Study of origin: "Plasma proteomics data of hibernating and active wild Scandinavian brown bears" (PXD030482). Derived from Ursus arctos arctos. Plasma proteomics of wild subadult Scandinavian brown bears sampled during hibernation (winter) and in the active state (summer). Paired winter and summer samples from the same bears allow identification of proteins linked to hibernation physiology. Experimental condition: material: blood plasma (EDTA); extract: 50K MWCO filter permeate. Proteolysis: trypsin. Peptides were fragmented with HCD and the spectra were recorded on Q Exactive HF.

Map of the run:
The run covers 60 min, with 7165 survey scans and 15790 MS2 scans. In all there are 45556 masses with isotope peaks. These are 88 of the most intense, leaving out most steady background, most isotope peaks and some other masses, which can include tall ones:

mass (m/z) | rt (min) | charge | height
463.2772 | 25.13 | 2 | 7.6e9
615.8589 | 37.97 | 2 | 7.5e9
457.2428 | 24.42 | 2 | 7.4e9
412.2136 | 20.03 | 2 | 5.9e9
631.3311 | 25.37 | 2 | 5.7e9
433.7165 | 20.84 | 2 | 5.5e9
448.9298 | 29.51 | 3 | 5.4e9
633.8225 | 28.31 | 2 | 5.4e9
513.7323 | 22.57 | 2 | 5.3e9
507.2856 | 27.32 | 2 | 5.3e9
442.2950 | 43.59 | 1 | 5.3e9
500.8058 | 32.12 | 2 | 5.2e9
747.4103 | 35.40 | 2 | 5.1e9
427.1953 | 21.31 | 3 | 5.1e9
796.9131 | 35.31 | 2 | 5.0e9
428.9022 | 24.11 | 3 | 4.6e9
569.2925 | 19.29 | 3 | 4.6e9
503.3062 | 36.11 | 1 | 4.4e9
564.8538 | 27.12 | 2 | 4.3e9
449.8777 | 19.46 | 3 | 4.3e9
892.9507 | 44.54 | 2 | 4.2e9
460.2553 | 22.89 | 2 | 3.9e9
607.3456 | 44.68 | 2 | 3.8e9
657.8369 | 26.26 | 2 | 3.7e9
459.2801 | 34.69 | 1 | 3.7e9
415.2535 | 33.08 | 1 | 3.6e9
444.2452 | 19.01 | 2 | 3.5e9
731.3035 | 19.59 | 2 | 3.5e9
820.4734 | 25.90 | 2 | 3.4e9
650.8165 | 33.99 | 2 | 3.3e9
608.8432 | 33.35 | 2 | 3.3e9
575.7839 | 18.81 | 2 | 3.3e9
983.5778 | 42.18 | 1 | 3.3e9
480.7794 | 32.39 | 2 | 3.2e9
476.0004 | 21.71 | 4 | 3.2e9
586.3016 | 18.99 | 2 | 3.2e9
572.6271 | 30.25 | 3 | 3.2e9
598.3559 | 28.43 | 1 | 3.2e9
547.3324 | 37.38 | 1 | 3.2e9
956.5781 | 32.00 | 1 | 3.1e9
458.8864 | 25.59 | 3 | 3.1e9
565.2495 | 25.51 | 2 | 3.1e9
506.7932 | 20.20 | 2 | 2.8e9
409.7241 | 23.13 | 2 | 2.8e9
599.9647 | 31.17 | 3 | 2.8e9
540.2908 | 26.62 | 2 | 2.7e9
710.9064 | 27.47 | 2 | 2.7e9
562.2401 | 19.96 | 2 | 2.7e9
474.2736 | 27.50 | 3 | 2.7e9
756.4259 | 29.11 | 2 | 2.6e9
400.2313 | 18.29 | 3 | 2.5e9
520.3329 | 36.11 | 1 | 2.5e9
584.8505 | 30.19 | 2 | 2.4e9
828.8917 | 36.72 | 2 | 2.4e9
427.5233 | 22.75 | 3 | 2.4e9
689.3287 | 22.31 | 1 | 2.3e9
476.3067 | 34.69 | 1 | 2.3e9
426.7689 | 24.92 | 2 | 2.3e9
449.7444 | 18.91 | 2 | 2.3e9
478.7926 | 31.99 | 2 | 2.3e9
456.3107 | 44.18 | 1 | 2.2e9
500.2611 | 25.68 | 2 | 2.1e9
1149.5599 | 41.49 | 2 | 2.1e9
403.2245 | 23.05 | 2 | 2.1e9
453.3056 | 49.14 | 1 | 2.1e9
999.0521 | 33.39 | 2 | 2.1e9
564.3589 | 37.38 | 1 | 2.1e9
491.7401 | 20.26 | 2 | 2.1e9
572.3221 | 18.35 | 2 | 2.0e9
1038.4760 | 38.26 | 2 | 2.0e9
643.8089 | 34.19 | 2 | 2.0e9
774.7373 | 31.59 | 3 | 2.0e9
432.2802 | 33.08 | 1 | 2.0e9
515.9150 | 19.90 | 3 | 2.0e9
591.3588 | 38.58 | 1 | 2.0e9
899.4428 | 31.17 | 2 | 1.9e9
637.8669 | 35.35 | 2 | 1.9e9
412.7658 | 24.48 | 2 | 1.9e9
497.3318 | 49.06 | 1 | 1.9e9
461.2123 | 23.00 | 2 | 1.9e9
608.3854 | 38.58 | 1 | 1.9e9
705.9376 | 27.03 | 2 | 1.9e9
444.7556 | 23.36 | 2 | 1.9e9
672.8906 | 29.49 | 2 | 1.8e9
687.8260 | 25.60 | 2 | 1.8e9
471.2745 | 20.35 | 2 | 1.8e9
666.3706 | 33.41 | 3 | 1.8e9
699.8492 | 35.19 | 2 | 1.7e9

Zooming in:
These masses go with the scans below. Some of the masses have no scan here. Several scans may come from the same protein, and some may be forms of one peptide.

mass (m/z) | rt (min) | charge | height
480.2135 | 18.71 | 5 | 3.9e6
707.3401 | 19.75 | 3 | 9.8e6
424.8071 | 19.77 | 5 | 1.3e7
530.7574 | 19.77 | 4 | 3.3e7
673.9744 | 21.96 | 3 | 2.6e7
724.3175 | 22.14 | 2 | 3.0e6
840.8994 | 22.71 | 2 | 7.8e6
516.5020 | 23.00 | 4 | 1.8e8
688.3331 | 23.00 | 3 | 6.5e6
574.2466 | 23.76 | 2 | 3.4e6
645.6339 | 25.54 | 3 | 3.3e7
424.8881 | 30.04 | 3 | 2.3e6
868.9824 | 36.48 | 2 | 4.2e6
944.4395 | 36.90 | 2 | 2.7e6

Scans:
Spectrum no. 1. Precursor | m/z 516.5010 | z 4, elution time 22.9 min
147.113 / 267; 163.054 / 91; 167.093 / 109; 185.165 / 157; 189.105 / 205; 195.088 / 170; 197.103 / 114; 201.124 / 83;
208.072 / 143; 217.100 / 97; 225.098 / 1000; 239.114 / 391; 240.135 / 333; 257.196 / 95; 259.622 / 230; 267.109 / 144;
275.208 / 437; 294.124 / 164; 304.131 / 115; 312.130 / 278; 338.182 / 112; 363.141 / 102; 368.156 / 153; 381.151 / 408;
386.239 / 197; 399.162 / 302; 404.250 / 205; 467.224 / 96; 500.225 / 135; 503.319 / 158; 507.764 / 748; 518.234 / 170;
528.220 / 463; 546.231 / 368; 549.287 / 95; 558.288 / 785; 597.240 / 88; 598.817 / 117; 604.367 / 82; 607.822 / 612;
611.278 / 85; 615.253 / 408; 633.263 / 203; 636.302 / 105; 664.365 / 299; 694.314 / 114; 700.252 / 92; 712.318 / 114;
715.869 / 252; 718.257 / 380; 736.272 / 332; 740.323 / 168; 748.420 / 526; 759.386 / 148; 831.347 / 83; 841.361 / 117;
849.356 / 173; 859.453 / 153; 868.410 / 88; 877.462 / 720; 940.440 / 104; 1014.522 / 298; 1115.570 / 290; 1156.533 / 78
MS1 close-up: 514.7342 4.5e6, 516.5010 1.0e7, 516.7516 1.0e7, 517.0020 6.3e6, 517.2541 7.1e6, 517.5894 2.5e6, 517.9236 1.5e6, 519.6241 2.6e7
Candidate sequences:
1) SHSSFSCLVTHEGSTVEKK (99%)
From: Ig-like domain-containing protein (A0A452QAK1, Ursus americanus)
Fragment assignments:
| m/z | ion |
|---|---|
| 225.098 | b2 |
| 558.288 | y10^2 |
| 507.764 | y9^2 |
| 877.462 | y8 |
| 607.822 | y11^2 |
| 748.420 | y7 |
| 528.220 | b5-H2O |
| 275.208 | y2 |
| 615.253 | b6-H2O |
| 381.151 | b4-H2O |
| 239.114 | internal TH |
| 718.257 | b7-H2O |
| 546.231 | b5 |
| 736.272 | b7 |
| 399.162 | b4 |
| 664.365 | y12^2 |
| 1014.522 | y9 |
| 1115.570 | y10 |
| 312.130 | b3 |
| 147.113 | y1 |
| 715.869 | y13^2 |
| 189.105 | internal CL-CO |
| 404.250 | y3 |
| 633.263 | b6 |
| 386.239 | y3-H2O |
| 849.356 | b8 |
| 518.234 | a5 |
| 503.319 | y4 |
| 368.156 | internal THE |
| 859.453 | y8-H2O |
| 759.386 | y14^2 |
| 267.109 | internal HE |
| 598.817 | y11-H2O^2 |
| 304.131 | internal SCL |
| 197.103 | a2 |
| 338.182 | internal VTH |
| 217.100 | internal CL |
| 467.224 | internal VTHE |
| 257.196 | y2-H2O |
| 549.287 | y10-H2O^2 |
| 831.347 | b8-H2O |
| 201.124 | internal VT |
| 604.367 | y5 |

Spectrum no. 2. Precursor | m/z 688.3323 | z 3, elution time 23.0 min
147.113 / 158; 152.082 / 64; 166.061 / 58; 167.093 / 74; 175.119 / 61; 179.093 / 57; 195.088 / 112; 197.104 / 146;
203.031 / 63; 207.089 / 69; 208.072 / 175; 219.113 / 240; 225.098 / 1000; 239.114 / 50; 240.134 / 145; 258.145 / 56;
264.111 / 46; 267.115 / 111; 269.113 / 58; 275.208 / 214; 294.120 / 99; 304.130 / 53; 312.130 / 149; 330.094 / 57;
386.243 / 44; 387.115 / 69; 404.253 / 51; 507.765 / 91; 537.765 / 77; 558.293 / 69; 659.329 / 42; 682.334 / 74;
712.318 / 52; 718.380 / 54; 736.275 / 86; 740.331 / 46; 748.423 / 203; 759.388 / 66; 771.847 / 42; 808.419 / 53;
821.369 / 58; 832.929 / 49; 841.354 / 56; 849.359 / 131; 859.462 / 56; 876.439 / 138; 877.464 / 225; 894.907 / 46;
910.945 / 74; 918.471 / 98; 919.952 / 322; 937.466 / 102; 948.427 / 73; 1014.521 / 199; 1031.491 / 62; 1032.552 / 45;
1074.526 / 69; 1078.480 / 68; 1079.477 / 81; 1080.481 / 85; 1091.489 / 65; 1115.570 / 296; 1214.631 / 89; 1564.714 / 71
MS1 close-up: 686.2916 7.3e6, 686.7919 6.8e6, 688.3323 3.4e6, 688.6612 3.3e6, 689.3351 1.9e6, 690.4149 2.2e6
Same neutral mass as scan 1, in a different charge state and at about the same time. The peaks in common include that scan's y3, y7, y8, y9, y9^2, y10, y10^2 and y14^2.
Candidate sequences:
1) SHSSFSCLVTHEGSTVEKK (99%)
From: Ig-like domain-containing protein (A0A452QAK1, Ursus americanus)
Fragment assignments:
| m/z | ion |
|---|---|
| 225.098 | b2 |
| 919.952 | y17^2 |
| 1115.570 | y10 |
| 877.464 | y8 |
| 275.208 | y2 |
| 748.423 | y7 |
| 1014.521 | y9 |
| 147.113 | y1 |
| 312.130 | b3 |
| 197.104 | a2 |
| 240.134 | internal EK-H2O |
| 876.439 | y16^2 |
| 849.359 | b8 |
| 294.120 | b3-H2O |
| 507.765 | y9^2 |
| 1214.631 | y11 |
| 736.275 | b7 |
| 910.945 | y17-H2O^2 |
| 682.334 | p-H2O^3 |
| 948.427 | b9 |
| 207.089 | b2-H2O |
| 558.293 | y10^2 |
| 759.388 | y14^2 |
| 821.369 | b16-H2O^2 |
| 258.145 | internal EK |
| 859.462 | y8-H2O |
| 404.253 | y3 |
| 239.114 | internal TH |
| 832.929 | y15^2 |
| 894.907 | b17^2 |
| 386.243 | y3-H2O |
| 659.329 | y18^3 |
| 771.847 | b15-H2O^2 |

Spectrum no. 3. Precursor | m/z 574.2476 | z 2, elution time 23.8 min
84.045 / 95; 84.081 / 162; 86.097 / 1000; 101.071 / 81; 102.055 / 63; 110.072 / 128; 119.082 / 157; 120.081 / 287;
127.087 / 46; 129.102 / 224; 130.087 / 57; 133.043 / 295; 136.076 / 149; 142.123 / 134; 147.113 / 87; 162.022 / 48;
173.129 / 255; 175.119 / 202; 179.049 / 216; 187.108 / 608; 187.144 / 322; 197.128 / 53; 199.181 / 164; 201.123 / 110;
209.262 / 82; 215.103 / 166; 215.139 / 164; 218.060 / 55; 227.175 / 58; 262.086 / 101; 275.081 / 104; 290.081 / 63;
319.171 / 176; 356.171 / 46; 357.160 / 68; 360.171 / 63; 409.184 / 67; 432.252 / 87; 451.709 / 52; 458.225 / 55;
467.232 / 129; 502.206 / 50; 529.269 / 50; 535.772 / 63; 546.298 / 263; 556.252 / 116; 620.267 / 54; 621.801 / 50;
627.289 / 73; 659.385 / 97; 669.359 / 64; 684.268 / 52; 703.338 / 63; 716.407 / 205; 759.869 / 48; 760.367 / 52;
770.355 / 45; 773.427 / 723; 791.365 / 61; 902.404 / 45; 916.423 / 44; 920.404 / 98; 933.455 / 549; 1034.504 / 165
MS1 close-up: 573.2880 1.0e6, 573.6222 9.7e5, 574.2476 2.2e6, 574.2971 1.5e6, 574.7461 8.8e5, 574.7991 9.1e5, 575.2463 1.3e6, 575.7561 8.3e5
Candidate sequences:
1) DVAEAHFAQC(cam) (90%)
From: Insulin-like growth factor-binding protein complex acid labile subunit (IGFALS, A0A452RDH9, Ursus americanus)
Fragment assignments:
| m/z | ion |
|---|---|
| 187.108 | a2 |
| 133.043 | immonium C(cam) |
| 120.081 | immonium F |
| 179.049 | y1 |
| 215.103 | b2 |
| 110.072 | immonium H |
| 84.045 | immonium E-H2O |
| 101.071 | immonium Q |
| 290.081 | y2-NH3 |
| 102.055 | immonium E |
| 770.355 | b7 |

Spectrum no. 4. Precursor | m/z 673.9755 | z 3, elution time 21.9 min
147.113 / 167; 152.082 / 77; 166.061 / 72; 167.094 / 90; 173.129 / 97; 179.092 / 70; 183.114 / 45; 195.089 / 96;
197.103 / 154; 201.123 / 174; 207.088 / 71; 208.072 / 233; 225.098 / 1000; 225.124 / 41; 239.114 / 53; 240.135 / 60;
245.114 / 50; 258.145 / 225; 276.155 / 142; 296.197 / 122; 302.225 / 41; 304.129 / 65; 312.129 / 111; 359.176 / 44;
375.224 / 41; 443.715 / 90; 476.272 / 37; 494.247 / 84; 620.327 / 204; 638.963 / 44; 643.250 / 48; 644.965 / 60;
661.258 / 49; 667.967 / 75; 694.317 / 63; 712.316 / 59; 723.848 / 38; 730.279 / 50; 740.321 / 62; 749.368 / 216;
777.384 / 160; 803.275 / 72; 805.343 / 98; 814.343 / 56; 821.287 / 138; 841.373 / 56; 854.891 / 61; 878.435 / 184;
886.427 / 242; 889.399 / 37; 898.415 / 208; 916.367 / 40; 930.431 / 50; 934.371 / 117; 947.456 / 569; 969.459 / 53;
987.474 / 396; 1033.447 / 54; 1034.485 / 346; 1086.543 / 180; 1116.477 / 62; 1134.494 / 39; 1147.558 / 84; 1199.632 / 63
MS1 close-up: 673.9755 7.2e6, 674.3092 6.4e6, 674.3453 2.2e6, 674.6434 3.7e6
Relative to scan 1, the neutral mass is about 43.07 Da lighter. The peaks in common include scan 1's b2, b3 and y1.
Candidate sequences:
1) SHSS(fo)FSC(cam)LVTHEGSTVEK (80%)
2) SHSSFS(fo)C(cam)LVTHEGSTVEK (10%)
These differ only in where the modification sits.
From: Ig-like domain-containing protein (A0A452QAK1, Ursus americanus)
Fragment assignments under the best match:
| m/z | ion |
|---|---|
| 225.098 | b2 |
| 987.474 | y9 |
| 886.427 | y8 |
| 258.145 | y2-H2O |
| 749.368 | y7 |
| 898.415 | y16^2 |
| 620.327 | y6 |
| 1086.543 | y10 |
| 201.123 | internal VT |
| 147.113 | y1 |
| 197.103 | a2 |
| 276.155 | y2 |
| 821.287 | b7 |
| 934.371 | b8 |
| 312.129 | b3 |
| 173.129 | internal VT-CO |
| 443.715 | y8^2 |
| 494.247 | y9^2 |
| 667.967 | p-H2O^3 |
| 803.275 | b7-H2O |
| 207.088 | b2-H2O |
| 1199.632 | y11 |
| 1116.477 | b10-H2O |
| 854.891 | y15^2 |
| 644.965 | y17^3 |
| 814.343 | b15-H2O^2 |
| 1033.447 | b9 |
| 239.114 | internal TH |
| 969.459 | y9-H2O |
| 661.258 | b6 |
| 643.250 | b6-H2O |
| 183.114 | internal VT-H2O |
| 375.224 | y3 |
| 916.367 | b8-H2O |
| 1134.494 | b10 |
| 723.848 | y13^2 |
| 889.399 | y16-H2O^2 |
| 476.272 | y4 |

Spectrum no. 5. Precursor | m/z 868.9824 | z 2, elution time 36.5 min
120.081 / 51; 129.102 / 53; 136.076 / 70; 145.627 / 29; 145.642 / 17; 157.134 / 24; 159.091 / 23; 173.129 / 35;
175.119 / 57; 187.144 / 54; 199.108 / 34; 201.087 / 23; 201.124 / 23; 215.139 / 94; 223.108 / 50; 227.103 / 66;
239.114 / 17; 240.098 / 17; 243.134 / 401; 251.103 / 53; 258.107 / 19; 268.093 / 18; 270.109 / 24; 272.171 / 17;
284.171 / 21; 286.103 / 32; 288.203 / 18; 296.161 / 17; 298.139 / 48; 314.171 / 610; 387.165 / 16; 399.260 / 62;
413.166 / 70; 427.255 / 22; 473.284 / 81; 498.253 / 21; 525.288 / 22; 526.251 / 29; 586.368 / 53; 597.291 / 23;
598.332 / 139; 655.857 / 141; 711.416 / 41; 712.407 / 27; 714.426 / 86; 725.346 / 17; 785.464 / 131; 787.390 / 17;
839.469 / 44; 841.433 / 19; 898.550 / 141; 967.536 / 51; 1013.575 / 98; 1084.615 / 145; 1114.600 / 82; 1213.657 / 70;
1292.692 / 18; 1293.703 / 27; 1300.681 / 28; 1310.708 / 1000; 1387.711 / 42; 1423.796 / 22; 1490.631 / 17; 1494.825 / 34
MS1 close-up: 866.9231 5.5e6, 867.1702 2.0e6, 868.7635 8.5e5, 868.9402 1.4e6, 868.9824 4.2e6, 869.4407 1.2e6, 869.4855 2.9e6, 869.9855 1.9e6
Candidate sequences:
1) LEALPEADLAQLGQLR (99%)
From: Insulin-like growth factor-binding protein complex acid labile subunit (IGFALS, A0A452RDH9, Ursus americanus)
Fragment assignments:
| m/z | ion |
|---|---|
| 1310.708 | y12 |
| 314.171 | b3 |
| 243.134 | b2 |
| 1084.615 | y10 |
| 655.857 | y12^2 |
| 898.550 | y8 |
| 598.332 | y11-H2O^2 |
| 785.464 | y7 |
| 1013.575 | y9 |
| 215.139 | a2 |
| 714.426 | y6 |
| 473.284 | y4 |
| 1213.657 | y11 |
| 413.166 | internal PEAD |
| 227.103 | internal PE |
| 399.260 | a4 |
| 175.119 | y1 |
| 586.368 | y5 |
| 298.139 | internal PEA |
| 199.108 | internal PE-CO |
| 1494.825 | y14 |
| 526.251 | internal PEADL |
| 1293.703 | y12-H2O M+1 |
| 201.087 | internal EA |
| 597.291 | internal PEADLA |
| 427.255 | b4 |
| 1423.796 | y13 |
| 1292.692 | y12-H2O |
| 288.203 | y2 |
| 296.161 | b3-H2O |

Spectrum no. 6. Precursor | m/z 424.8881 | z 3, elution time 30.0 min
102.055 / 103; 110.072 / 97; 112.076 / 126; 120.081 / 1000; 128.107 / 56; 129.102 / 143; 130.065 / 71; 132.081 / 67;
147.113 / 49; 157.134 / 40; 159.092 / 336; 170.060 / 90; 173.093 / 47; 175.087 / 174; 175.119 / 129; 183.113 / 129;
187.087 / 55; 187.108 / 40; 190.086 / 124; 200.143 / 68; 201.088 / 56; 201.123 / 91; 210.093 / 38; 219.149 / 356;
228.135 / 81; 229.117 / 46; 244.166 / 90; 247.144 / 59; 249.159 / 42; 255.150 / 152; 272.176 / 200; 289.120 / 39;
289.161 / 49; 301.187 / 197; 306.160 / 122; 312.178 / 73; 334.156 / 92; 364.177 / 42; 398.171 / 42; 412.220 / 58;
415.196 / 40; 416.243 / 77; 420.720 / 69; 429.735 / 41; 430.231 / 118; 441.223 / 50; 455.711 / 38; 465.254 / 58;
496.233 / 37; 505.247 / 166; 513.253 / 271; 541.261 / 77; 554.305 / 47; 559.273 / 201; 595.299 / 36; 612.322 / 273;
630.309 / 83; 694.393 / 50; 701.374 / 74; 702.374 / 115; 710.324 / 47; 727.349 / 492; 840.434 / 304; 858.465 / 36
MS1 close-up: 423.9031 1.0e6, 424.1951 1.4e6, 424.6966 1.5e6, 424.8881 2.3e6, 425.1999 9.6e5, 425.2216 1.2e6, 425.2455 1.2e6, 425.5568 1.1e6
Candidate sequences:
1) VFWLDVSHNR (99%)
From: a variant or close relative of Insulin-like growth factor-binding protein complex acid labile subunit (IGFALS, A0A452RDH9, Ursus americanus)
Fragment assignments:
| m/z | ion |
|---|---|
| 120.081 | immonium F |
| 727.349 | y6 |
| 219.149 | a2 |
| 159.092 | immonium W |
| 840.434 | y7 |
| 612.322 | y5 |
| 513.253 | y4 |
| 505.247 | y8-NH3^2 |
| 175.119 | y1 |
| 306.160 | internal FW-CO |
| 110.072 | immonium H |
| 334.156 | internal FW |
| 201.123 | internal LD-CO |
| 541.261 | b9-NH3^2 |
| 420.720 | y7^2 |
| 247.144 | b2 |
| 289.161 | y2 |
| 710.324 | y6-NH3 |
| 229.117 | internal LD |
| 364.177 | y6^2 |
| 187.108 | internal VS |
| 415.196 | internal WLD |
| 595.299 | y5-NH3 |

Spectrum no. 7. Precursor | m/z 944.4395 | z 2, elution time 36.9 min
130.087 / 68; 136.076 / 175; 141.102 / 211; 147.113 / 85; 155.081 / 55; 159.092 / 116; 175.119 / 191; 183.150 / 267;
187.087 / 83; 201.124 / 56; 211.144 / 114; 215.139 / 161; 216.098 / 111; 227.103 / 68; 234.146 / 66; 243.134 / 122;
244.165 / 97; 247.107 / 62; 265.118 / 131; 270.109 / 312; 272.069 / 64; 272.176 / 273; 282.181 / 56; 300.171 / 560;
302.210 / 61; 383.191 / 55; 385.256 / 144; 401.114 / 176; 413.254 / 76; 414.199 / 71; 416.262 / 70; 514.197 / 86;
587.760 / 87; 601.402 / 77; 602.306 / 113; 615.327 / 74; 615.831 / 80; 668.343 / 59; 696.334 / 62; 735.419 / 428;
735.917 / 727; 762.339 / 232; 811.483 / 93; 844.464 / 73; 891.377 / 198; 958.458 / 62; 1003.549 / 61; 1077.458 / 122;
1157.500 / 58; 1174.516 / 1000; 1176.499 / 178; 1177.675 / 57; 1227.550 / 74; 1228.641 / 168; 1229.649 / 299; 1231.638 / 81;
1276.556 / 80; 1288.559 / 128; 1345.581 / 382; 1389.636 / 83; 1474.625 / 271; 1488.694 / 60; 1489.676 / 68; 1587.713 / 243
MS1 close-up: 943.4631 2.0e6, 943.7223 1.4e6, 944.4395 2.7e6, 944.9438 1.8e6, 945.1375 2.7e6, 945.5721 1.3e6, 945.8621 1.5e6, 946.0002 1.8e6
Candidate sequences:
1) LWLEGNPWEC(cam)GC(cam)PLR selected as M+1 (99%)
From: Insulin-like growth factor-binding protein complex acid labile subunit (IGFALS, A0A452RDH9, Ursus americanus)
Fragment assignments:
| m/z | ion |
|---|---|
| 1174.516 | y9 |
| 300.171 | b2 |
| 1345.581 | y11 |
| 272.176 | a2 |
| 1474.625 | y12 |
| 183.150 | internal PL-CO |
| 1587.713 | y13 |
| 762.339 | y6 |
| 891.377 | y7 |
| 175.119 | y1 |
| 215.139 | internal LE-CO |
| 385.256 | y3 |
| 1288.559 | y10 |
| 243.134 | internal LE |
| 1077.458 | y8 |
| 159.092 | immonium W |
| 211.144 | internal PL |
| 602.306 | y5 |
| 587.760 | y9^2 |
| 413.254 | b3 |
| 414.199 | internal LEGN |
| 696.334 | b6-NH3 |
| 1157.500 | y9-NH3 |

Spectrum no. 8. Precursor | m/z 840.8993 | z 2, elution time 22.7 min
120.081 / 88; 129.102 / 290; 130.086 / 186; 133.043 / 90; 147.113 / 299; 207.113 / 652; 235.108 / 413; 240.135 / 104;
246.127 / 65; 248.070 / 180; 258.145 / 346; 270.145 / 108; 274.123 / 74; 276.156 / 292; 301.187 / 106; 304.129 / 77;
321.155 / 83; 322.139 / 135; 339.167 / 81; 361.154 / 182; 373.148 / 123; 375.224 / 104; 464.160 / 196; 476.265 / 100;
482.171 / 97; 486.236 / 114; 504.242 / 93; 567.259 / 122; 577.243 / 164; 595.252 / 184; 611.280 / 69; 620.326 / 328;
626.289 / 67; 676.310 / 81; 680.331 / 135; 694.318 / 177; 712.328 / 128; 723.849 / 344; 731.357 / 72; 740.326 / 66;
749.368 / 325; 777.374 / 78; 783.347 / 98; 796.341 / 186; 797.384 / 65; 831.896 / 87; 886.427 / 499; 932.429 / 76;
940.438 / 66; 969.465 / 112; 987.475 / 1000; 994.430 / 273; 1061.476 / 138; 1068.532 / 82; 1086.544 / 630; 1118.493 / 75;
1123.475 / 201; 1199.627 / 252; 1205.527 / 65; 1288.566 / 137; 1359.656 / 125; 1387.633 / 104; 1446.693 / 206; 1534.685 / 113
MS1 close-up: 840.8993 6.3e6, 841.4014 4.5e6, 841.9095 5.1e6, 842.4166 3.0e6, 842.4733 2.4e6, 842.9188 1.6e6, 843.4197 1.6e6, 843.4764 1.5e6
Candidate sequences:
1) SFSC(cam)LVTHEGSTVEK (99%)
From: Ig-like domain-containing protein (A0A452QAK1, Ursus americanus)
Fragment assignments:
| m/z | ion |
|---|---|
| 987.475 | y9 |
| 207.113 | a2 |
| 1086.544 | y10 |
| 886.427 | y8 |
| 235.108 | b2 |
| 258.145 | y2-H2O |
| 723.849 | y13^2 |
| 620.326 | y6 |
| 749.368 | y7 |
| 147.113 | y1 |
| 276.156 | y2 |
| 129.102 | y1-H2O |
| 1199.627 | y11 |
| 1446.693 | y13 |
| 464.160 | b4-H2O |
| 130.086 | y1-NH3 |
| 595.252 | b5 |
| 361.154 | internal SC(cam)L |
| 248.070 | internal SC(cam) |
| 694.318 | b6 |
| 577.243 | b5-H2O |
| 1061.476 | b9 |
| 1288.566 | b12-H2O |
| 680.331 | y12^2 |
| 322.139 | b3 |
| 1359.656 | y12 |
| 567.259 | a5 |
| 1534.685 | b14 |
| 969.465 | y9-H2O |
| 375.224 | y3 |
| 1387.633 | b13-H2O |
| 482.171 | b4 |
| 133.043 | immonium C(cam) |
| 120.081 | immonium F |
| 831.896 | p-H2O^2 |
| 1068.532 | y10-H2O |
| 676.310 | b6-H2O |
| 304.129 | b3-H2O |
| 932.429 | b8 |
| 1118.493 | b10 |
| 274.123 | internal C(cam)L |
| 731.357 | y7-H2O |
| 246.127 | internal C(cam)L-CO |
| 1205.527 | b11 |
| 797.384 | y14^2 |

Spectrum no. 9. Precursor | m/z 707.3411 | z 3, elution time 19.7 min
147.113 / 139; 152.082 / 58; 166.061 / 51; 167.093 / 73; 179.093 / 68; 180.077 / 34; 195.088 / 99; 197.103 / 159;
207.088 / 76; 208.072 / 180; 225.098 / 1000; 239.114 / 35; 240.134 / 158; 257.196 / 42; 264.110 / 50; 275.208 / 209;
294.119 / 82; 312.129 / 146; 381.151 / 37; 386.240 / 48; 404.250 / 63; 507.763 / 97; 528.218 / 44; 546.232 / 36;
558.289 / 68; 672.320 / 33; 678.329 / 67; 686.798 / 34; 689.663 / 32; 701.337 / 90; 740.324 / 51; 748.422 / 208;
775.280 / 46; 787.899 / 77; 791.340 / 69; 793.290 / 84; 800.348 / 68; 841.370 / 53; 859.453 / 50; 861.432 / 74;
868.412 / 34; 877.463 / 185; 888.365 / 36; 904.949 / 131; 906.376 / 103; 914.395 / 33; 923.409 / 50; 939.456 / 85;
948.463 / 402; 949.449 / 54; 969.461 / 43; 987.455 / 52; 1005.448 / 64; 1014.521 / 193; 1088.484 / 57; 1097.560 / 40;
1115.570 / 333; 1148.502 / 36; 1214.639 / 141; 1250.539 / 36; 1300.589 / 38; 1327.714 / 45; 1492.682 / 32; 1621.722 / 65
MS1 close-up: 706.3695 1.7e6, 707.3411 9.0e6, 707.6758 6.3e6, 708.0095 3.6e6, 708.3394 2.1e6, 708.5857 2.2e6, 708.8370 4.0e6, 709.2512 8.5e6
Compared with scan 2, the neutral mass is about 57.03 Da heavier. Recurring here: that scan's y3, y7, y8, y9, y9^2, y10, y10^2 and y11. Shifted by that mass, divided by the ion's charge: that scan's b7 to 793.290, b8 to 906.376, b9 to 1005.448, b17^2 to 923.409, y14^2 to 787.899.
Candidate sequences:
1) SHSSFSC(cam)LVTHEGSTVEKK (99%)
From: Ig-like domain-containing protein (A0A452QAK1, Ursus americanus)
Fragment assignments:
| m/z | ion |
|---|---|
| 225.098 | b2 |
| 948.463 | y17^2 |
| 1115.570 | y10 |
| 275.208 | y2 |
| 748.422 | y7 |
| 1014.521 | y9 |
| 877.463 | y8 |
| 197.103 | a2 |
| 312.129 | b3 |
| 1214.639 | y11 |
| 147.113 | y1 |
| 904.949 | y16^2 |
| 906.376 | b8 |
| 507.763 | y9^2 |
| 701.337 | p-H2O^3 |
| 939.456 | y17-H2O^2 |
| 793.290 | b7 |
| 294.119 | b3-H2O |
| 787.899 | y14^2 |
| 207.088 | b2-H2O |
| 861.432 | y15^2 |
| 800.348 | b15-H2O^2 |
| 558.289 | y10^2 |
| 678.329 | y18^3 |
| 1005.448 | b9 |
| 404.250 | y3 |
| 1088.484 | b10-H2O |
| 987.455 | b18^2 |
| 923.409 | b17^2 |
| 859.453 | y8-H2O |
| 386.240 | y3-H2O |
| 775.280 | b7-H2O |
| 1327.714 | y12 |
| 528.218 | b5-H2O |
| 257.196 | y2-H2O |
| 1097.560 | y10-H2O |
| 381.151 | b4-H2O |
| 888.365 | b8-H2O |
| 546.232 | b5 |
| 239.114 | internal TH |
| 686.798 | b12^2 |
| 914.395 | b17-H2O^2 |

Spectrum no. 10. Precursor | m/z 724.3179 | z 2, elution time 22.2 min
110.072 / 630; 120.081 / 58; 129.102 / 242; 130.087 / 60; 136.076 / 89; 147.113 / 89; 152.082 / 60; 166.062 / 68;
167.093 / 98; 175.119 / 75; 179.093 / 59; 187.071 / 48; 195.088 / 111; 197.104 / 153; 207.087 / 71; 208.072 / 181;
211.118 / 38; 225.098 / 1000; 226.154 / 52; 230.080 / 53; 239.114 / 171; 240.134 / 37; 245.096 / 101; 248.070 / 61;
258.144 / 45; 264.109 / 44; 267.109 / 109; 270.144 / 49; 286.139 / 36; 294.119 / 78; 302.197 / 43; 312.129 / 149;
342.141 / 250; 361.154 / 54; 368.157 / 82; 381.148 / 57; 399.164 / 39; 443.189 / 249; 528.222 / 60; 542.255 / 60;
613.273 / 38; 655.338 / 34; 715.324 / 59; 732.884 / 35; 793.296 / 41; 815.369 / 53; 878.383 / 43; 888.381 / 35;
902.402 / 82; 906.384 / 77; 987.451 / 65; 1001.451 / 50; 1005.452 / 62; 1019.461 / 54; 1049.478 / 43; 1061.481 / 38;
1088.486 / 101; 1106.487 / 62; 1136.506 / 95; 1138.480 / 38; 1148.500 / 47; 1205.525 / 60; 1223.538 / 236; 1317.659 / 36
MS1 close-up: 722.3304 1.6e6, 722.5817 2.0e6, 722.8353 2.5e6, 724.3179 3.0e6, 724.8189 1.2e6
Against scan 1, this peptide measures about 615.35 Da lighter. The peaks in common include scan 1's b2, b3 and b4.
Candidate sequences:
1) SHSSFSC(cam)LVTHEG (99%)
From: Ig-like domain-containing protein (A0A452QAK1, Ursus americanus)
Fragment assignments:
| m/z | ion |
|---|---|
| 225.098 | b2 |
| 110.072 | immonium H |
| 342.141 | y3 |
| 443.189 | y4 |
| 1223.538 | y11 |
| 239.114 | internal TH |
| 197.104 | a2 |
| 312.129 | b3 |
| 267.109 | internal HE |
| 1088.486 | b10-H2O |
| 1136.506 | y10 |
| 902.402 | y8 |
| 368.157 | internal THE |
| 294.119 | b3-H2O |
| 906.384 | b8 |
| 207.087 | b2-H2O |
| 987.451 | b9-H2O |
| 1106.487 | b10 |
| 1005.452 | b9 |
| 248.070 | internal SC(cam) |
| 1205.525 | y11-H2O |
| 542.255 | y5 |
| 528.222 | b5-H2O |
| 715.324 | p-H2O^2 |
| 120.081 | immonium F |
| 381.148 | b4-H2O |
| 361.154 | internal SC(cam)L |
| 815.369 | y7 |
| 187.071 | y2-H2O |
| 878.383 | a8 |
| 1049.478 | y9 |
| 793.296 | b7 |
| 399.164 | b4 |
| 613.273 | b11-H2O^2 |
| 211.118 | internal TH-CO |
| 888.381 | b8-H2O |
| 655.338 | y6 |

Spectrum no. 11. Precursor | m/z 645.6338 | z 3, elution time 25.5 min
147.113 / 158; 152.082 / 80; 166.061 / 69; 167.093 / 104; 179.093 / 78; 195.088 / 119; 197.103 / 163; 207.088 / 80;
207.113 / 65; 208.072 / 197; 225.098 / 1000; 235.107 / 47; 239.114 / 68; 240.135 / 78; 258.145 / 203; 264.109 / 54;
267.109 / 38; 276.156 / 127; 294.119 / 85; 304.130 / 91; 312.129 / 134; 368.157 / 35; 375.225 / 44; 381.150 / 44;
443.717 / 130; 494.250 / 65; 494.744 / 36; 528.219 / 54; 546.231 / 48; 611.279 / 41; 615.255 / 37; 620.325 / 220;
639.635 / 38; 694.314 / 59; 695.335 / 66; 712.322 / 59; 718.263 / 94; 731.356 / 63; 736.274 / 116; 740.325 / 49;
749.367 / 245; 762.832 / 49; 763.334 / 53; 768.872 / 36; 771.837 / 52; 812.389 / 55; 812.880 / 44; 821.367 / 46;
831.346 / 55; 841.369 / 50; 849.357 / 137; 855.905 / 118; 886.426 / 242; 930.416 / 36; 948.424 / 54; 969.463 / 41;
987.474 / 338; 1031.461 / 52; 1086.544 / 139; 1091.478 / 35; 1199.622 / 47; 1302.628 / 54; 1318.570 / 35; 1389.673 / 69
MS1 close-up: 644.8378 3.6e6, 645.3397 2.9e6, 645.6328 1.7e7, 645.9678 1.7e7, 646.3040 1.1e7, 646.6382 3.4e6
Against scan 1, the neutral mass is about 128.10 Da lighter. The peaks in common include scan 1's b2, b3, b5, b7, b8 and y1. Moved by the same mass: scan 1's y3 to 276.156 (y2 here), y4 to 375.225 (y3 here), y7 to 620.325 (y6 here), y8 to 749.367 (y7 here), y9 to 886.426 (y8 here).
Candidate sequences:
1) SHSSFSCLVTHEGSTVEK (99%)
From: Ig-like domain-containing protein (A0A452QAK1, Ursus americanus)
Fragment assignments:
| m/z | ion |
|---|---|
| 225.098 | b2 |
| 987.474 | y9 |
| 749.367 | y7 |
| 886.426 | y8 |
| 620.325 | y6 |
| 258.145 | y2-H2O |
| 197.103 | a2 |
| 147.113 | y1 |
| 1086.544 | y10 |
| 849.357 | b8 |
| 312.129 | b3 |
| 443.717 | y8^2 |
| 276.156 | y2 |
| 855.905 | y16^2 |
| 736.274 | b7 |
| 718.263 | b7-H2O |
| 304.130 | internal SCL |
| 294.119 | b3-H2O |
| 207.088 | b2-H2O |
| 1389.673 | y13 |
| 239.114 | internal TH |
| 695.335 | y13^2 |
| 207.113 | internal SF-CO |
| 731.356 | y7-H2O |
| 831.346 | b8-H2O |
| 812.389 | y15^2 |
| 1302.628 | y12 |
| 528.219 | b5-H2O |
| 948.424 | b9 |
| 1031.461 | b10-H2O |
| 771.837 | b15-H2O^2 |
| 546.231 | b5 |
| 1199.622 | y11 |
| 235.107 | internal SF |
| 821.367 | b16-H2O^2 |
| 381.150 | b4-H2O |
| 375.225 | y3 |
| 969.463 | y9-H2O |
| 639.635 | p-H2O^3 |
| 267.109 | internal HE |
| 615.255 | b6-H2O |
| 768.872 | y14^2 |
| 930.416 | b9-H2O |
| 368.157 | internal THE |

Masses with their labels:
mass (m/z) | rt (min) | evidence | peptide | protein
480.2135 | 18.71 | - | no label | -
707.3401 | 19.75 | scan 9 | SHSSFSC(cam)LVTHEGSTVEKK | Ig-like domain-containing protein (A0A452QAK1)
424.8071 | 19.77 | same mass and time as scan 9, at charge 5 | SHSSFSC(cam)LVTHEGSTVEKK | Ig-like domain-containing protein (A0A452QAK1)
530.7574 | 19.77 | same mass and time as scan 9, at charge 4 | SHSSFSC(cam)LVTHEGSTVEKK | Ig-like domain-containing protein (A0A452QAK1)
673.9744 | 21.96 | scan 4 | SHSS(fo)FSC(cam)LVTHEGSTVEK (site uncertain) | Ig-like domain-containing protein (A0A452QAK1)
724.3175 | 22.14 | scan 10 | SHSSFSC(cam)LVTHEG | Ig-like domain-containing protein (A0A452QAK1)
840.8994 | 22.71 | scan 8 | SFSC(cam)LVTHEGSTVEK | Ig-like domain-containing protein (A0A452QAK1)
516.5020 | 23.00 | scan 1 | SHSSFSCLVTHEGSTVEKK | Ig-like domain-containing protein (A0A452QAK1)
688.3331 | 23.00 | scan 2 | SHSSFSCLVTHEGSTVEKK | Ig-like domain-containing protein (A0A452QAK1)
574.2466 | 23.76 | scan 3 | DVAEAHFAQC(cam) | IGFALS
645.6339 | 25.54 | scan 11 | SHSSFSCLVTHEGSTVEK | Ig-like domain-containing protein (A0A452QAK1)
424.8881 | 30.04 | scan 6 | VFWLDVSHNR | a variant or close relative of IGFALS
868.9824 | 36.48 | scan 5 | LEALPEADLAQLGQLR | IGFALS
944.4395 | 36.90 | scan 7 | LWLEGNPWEC(cam)GC(cam)PLR selected as M+1 | IGFALS

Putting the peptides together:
- Scans 1, 2, 4, 8, 9, 10 and 11: 4 peptides of Ig-like domain-containing protein (A0A452QAK1, Ursus americanus). These scans cover residues 153-171 of its 178 residues.
- Scans 3, 5, 6 and 7: 4 peptides of Insulin-like growth factor-binding protein complex acid labile subunit (IGFALS, A0A452RDH9, Ursus americanus) or of its close relatives.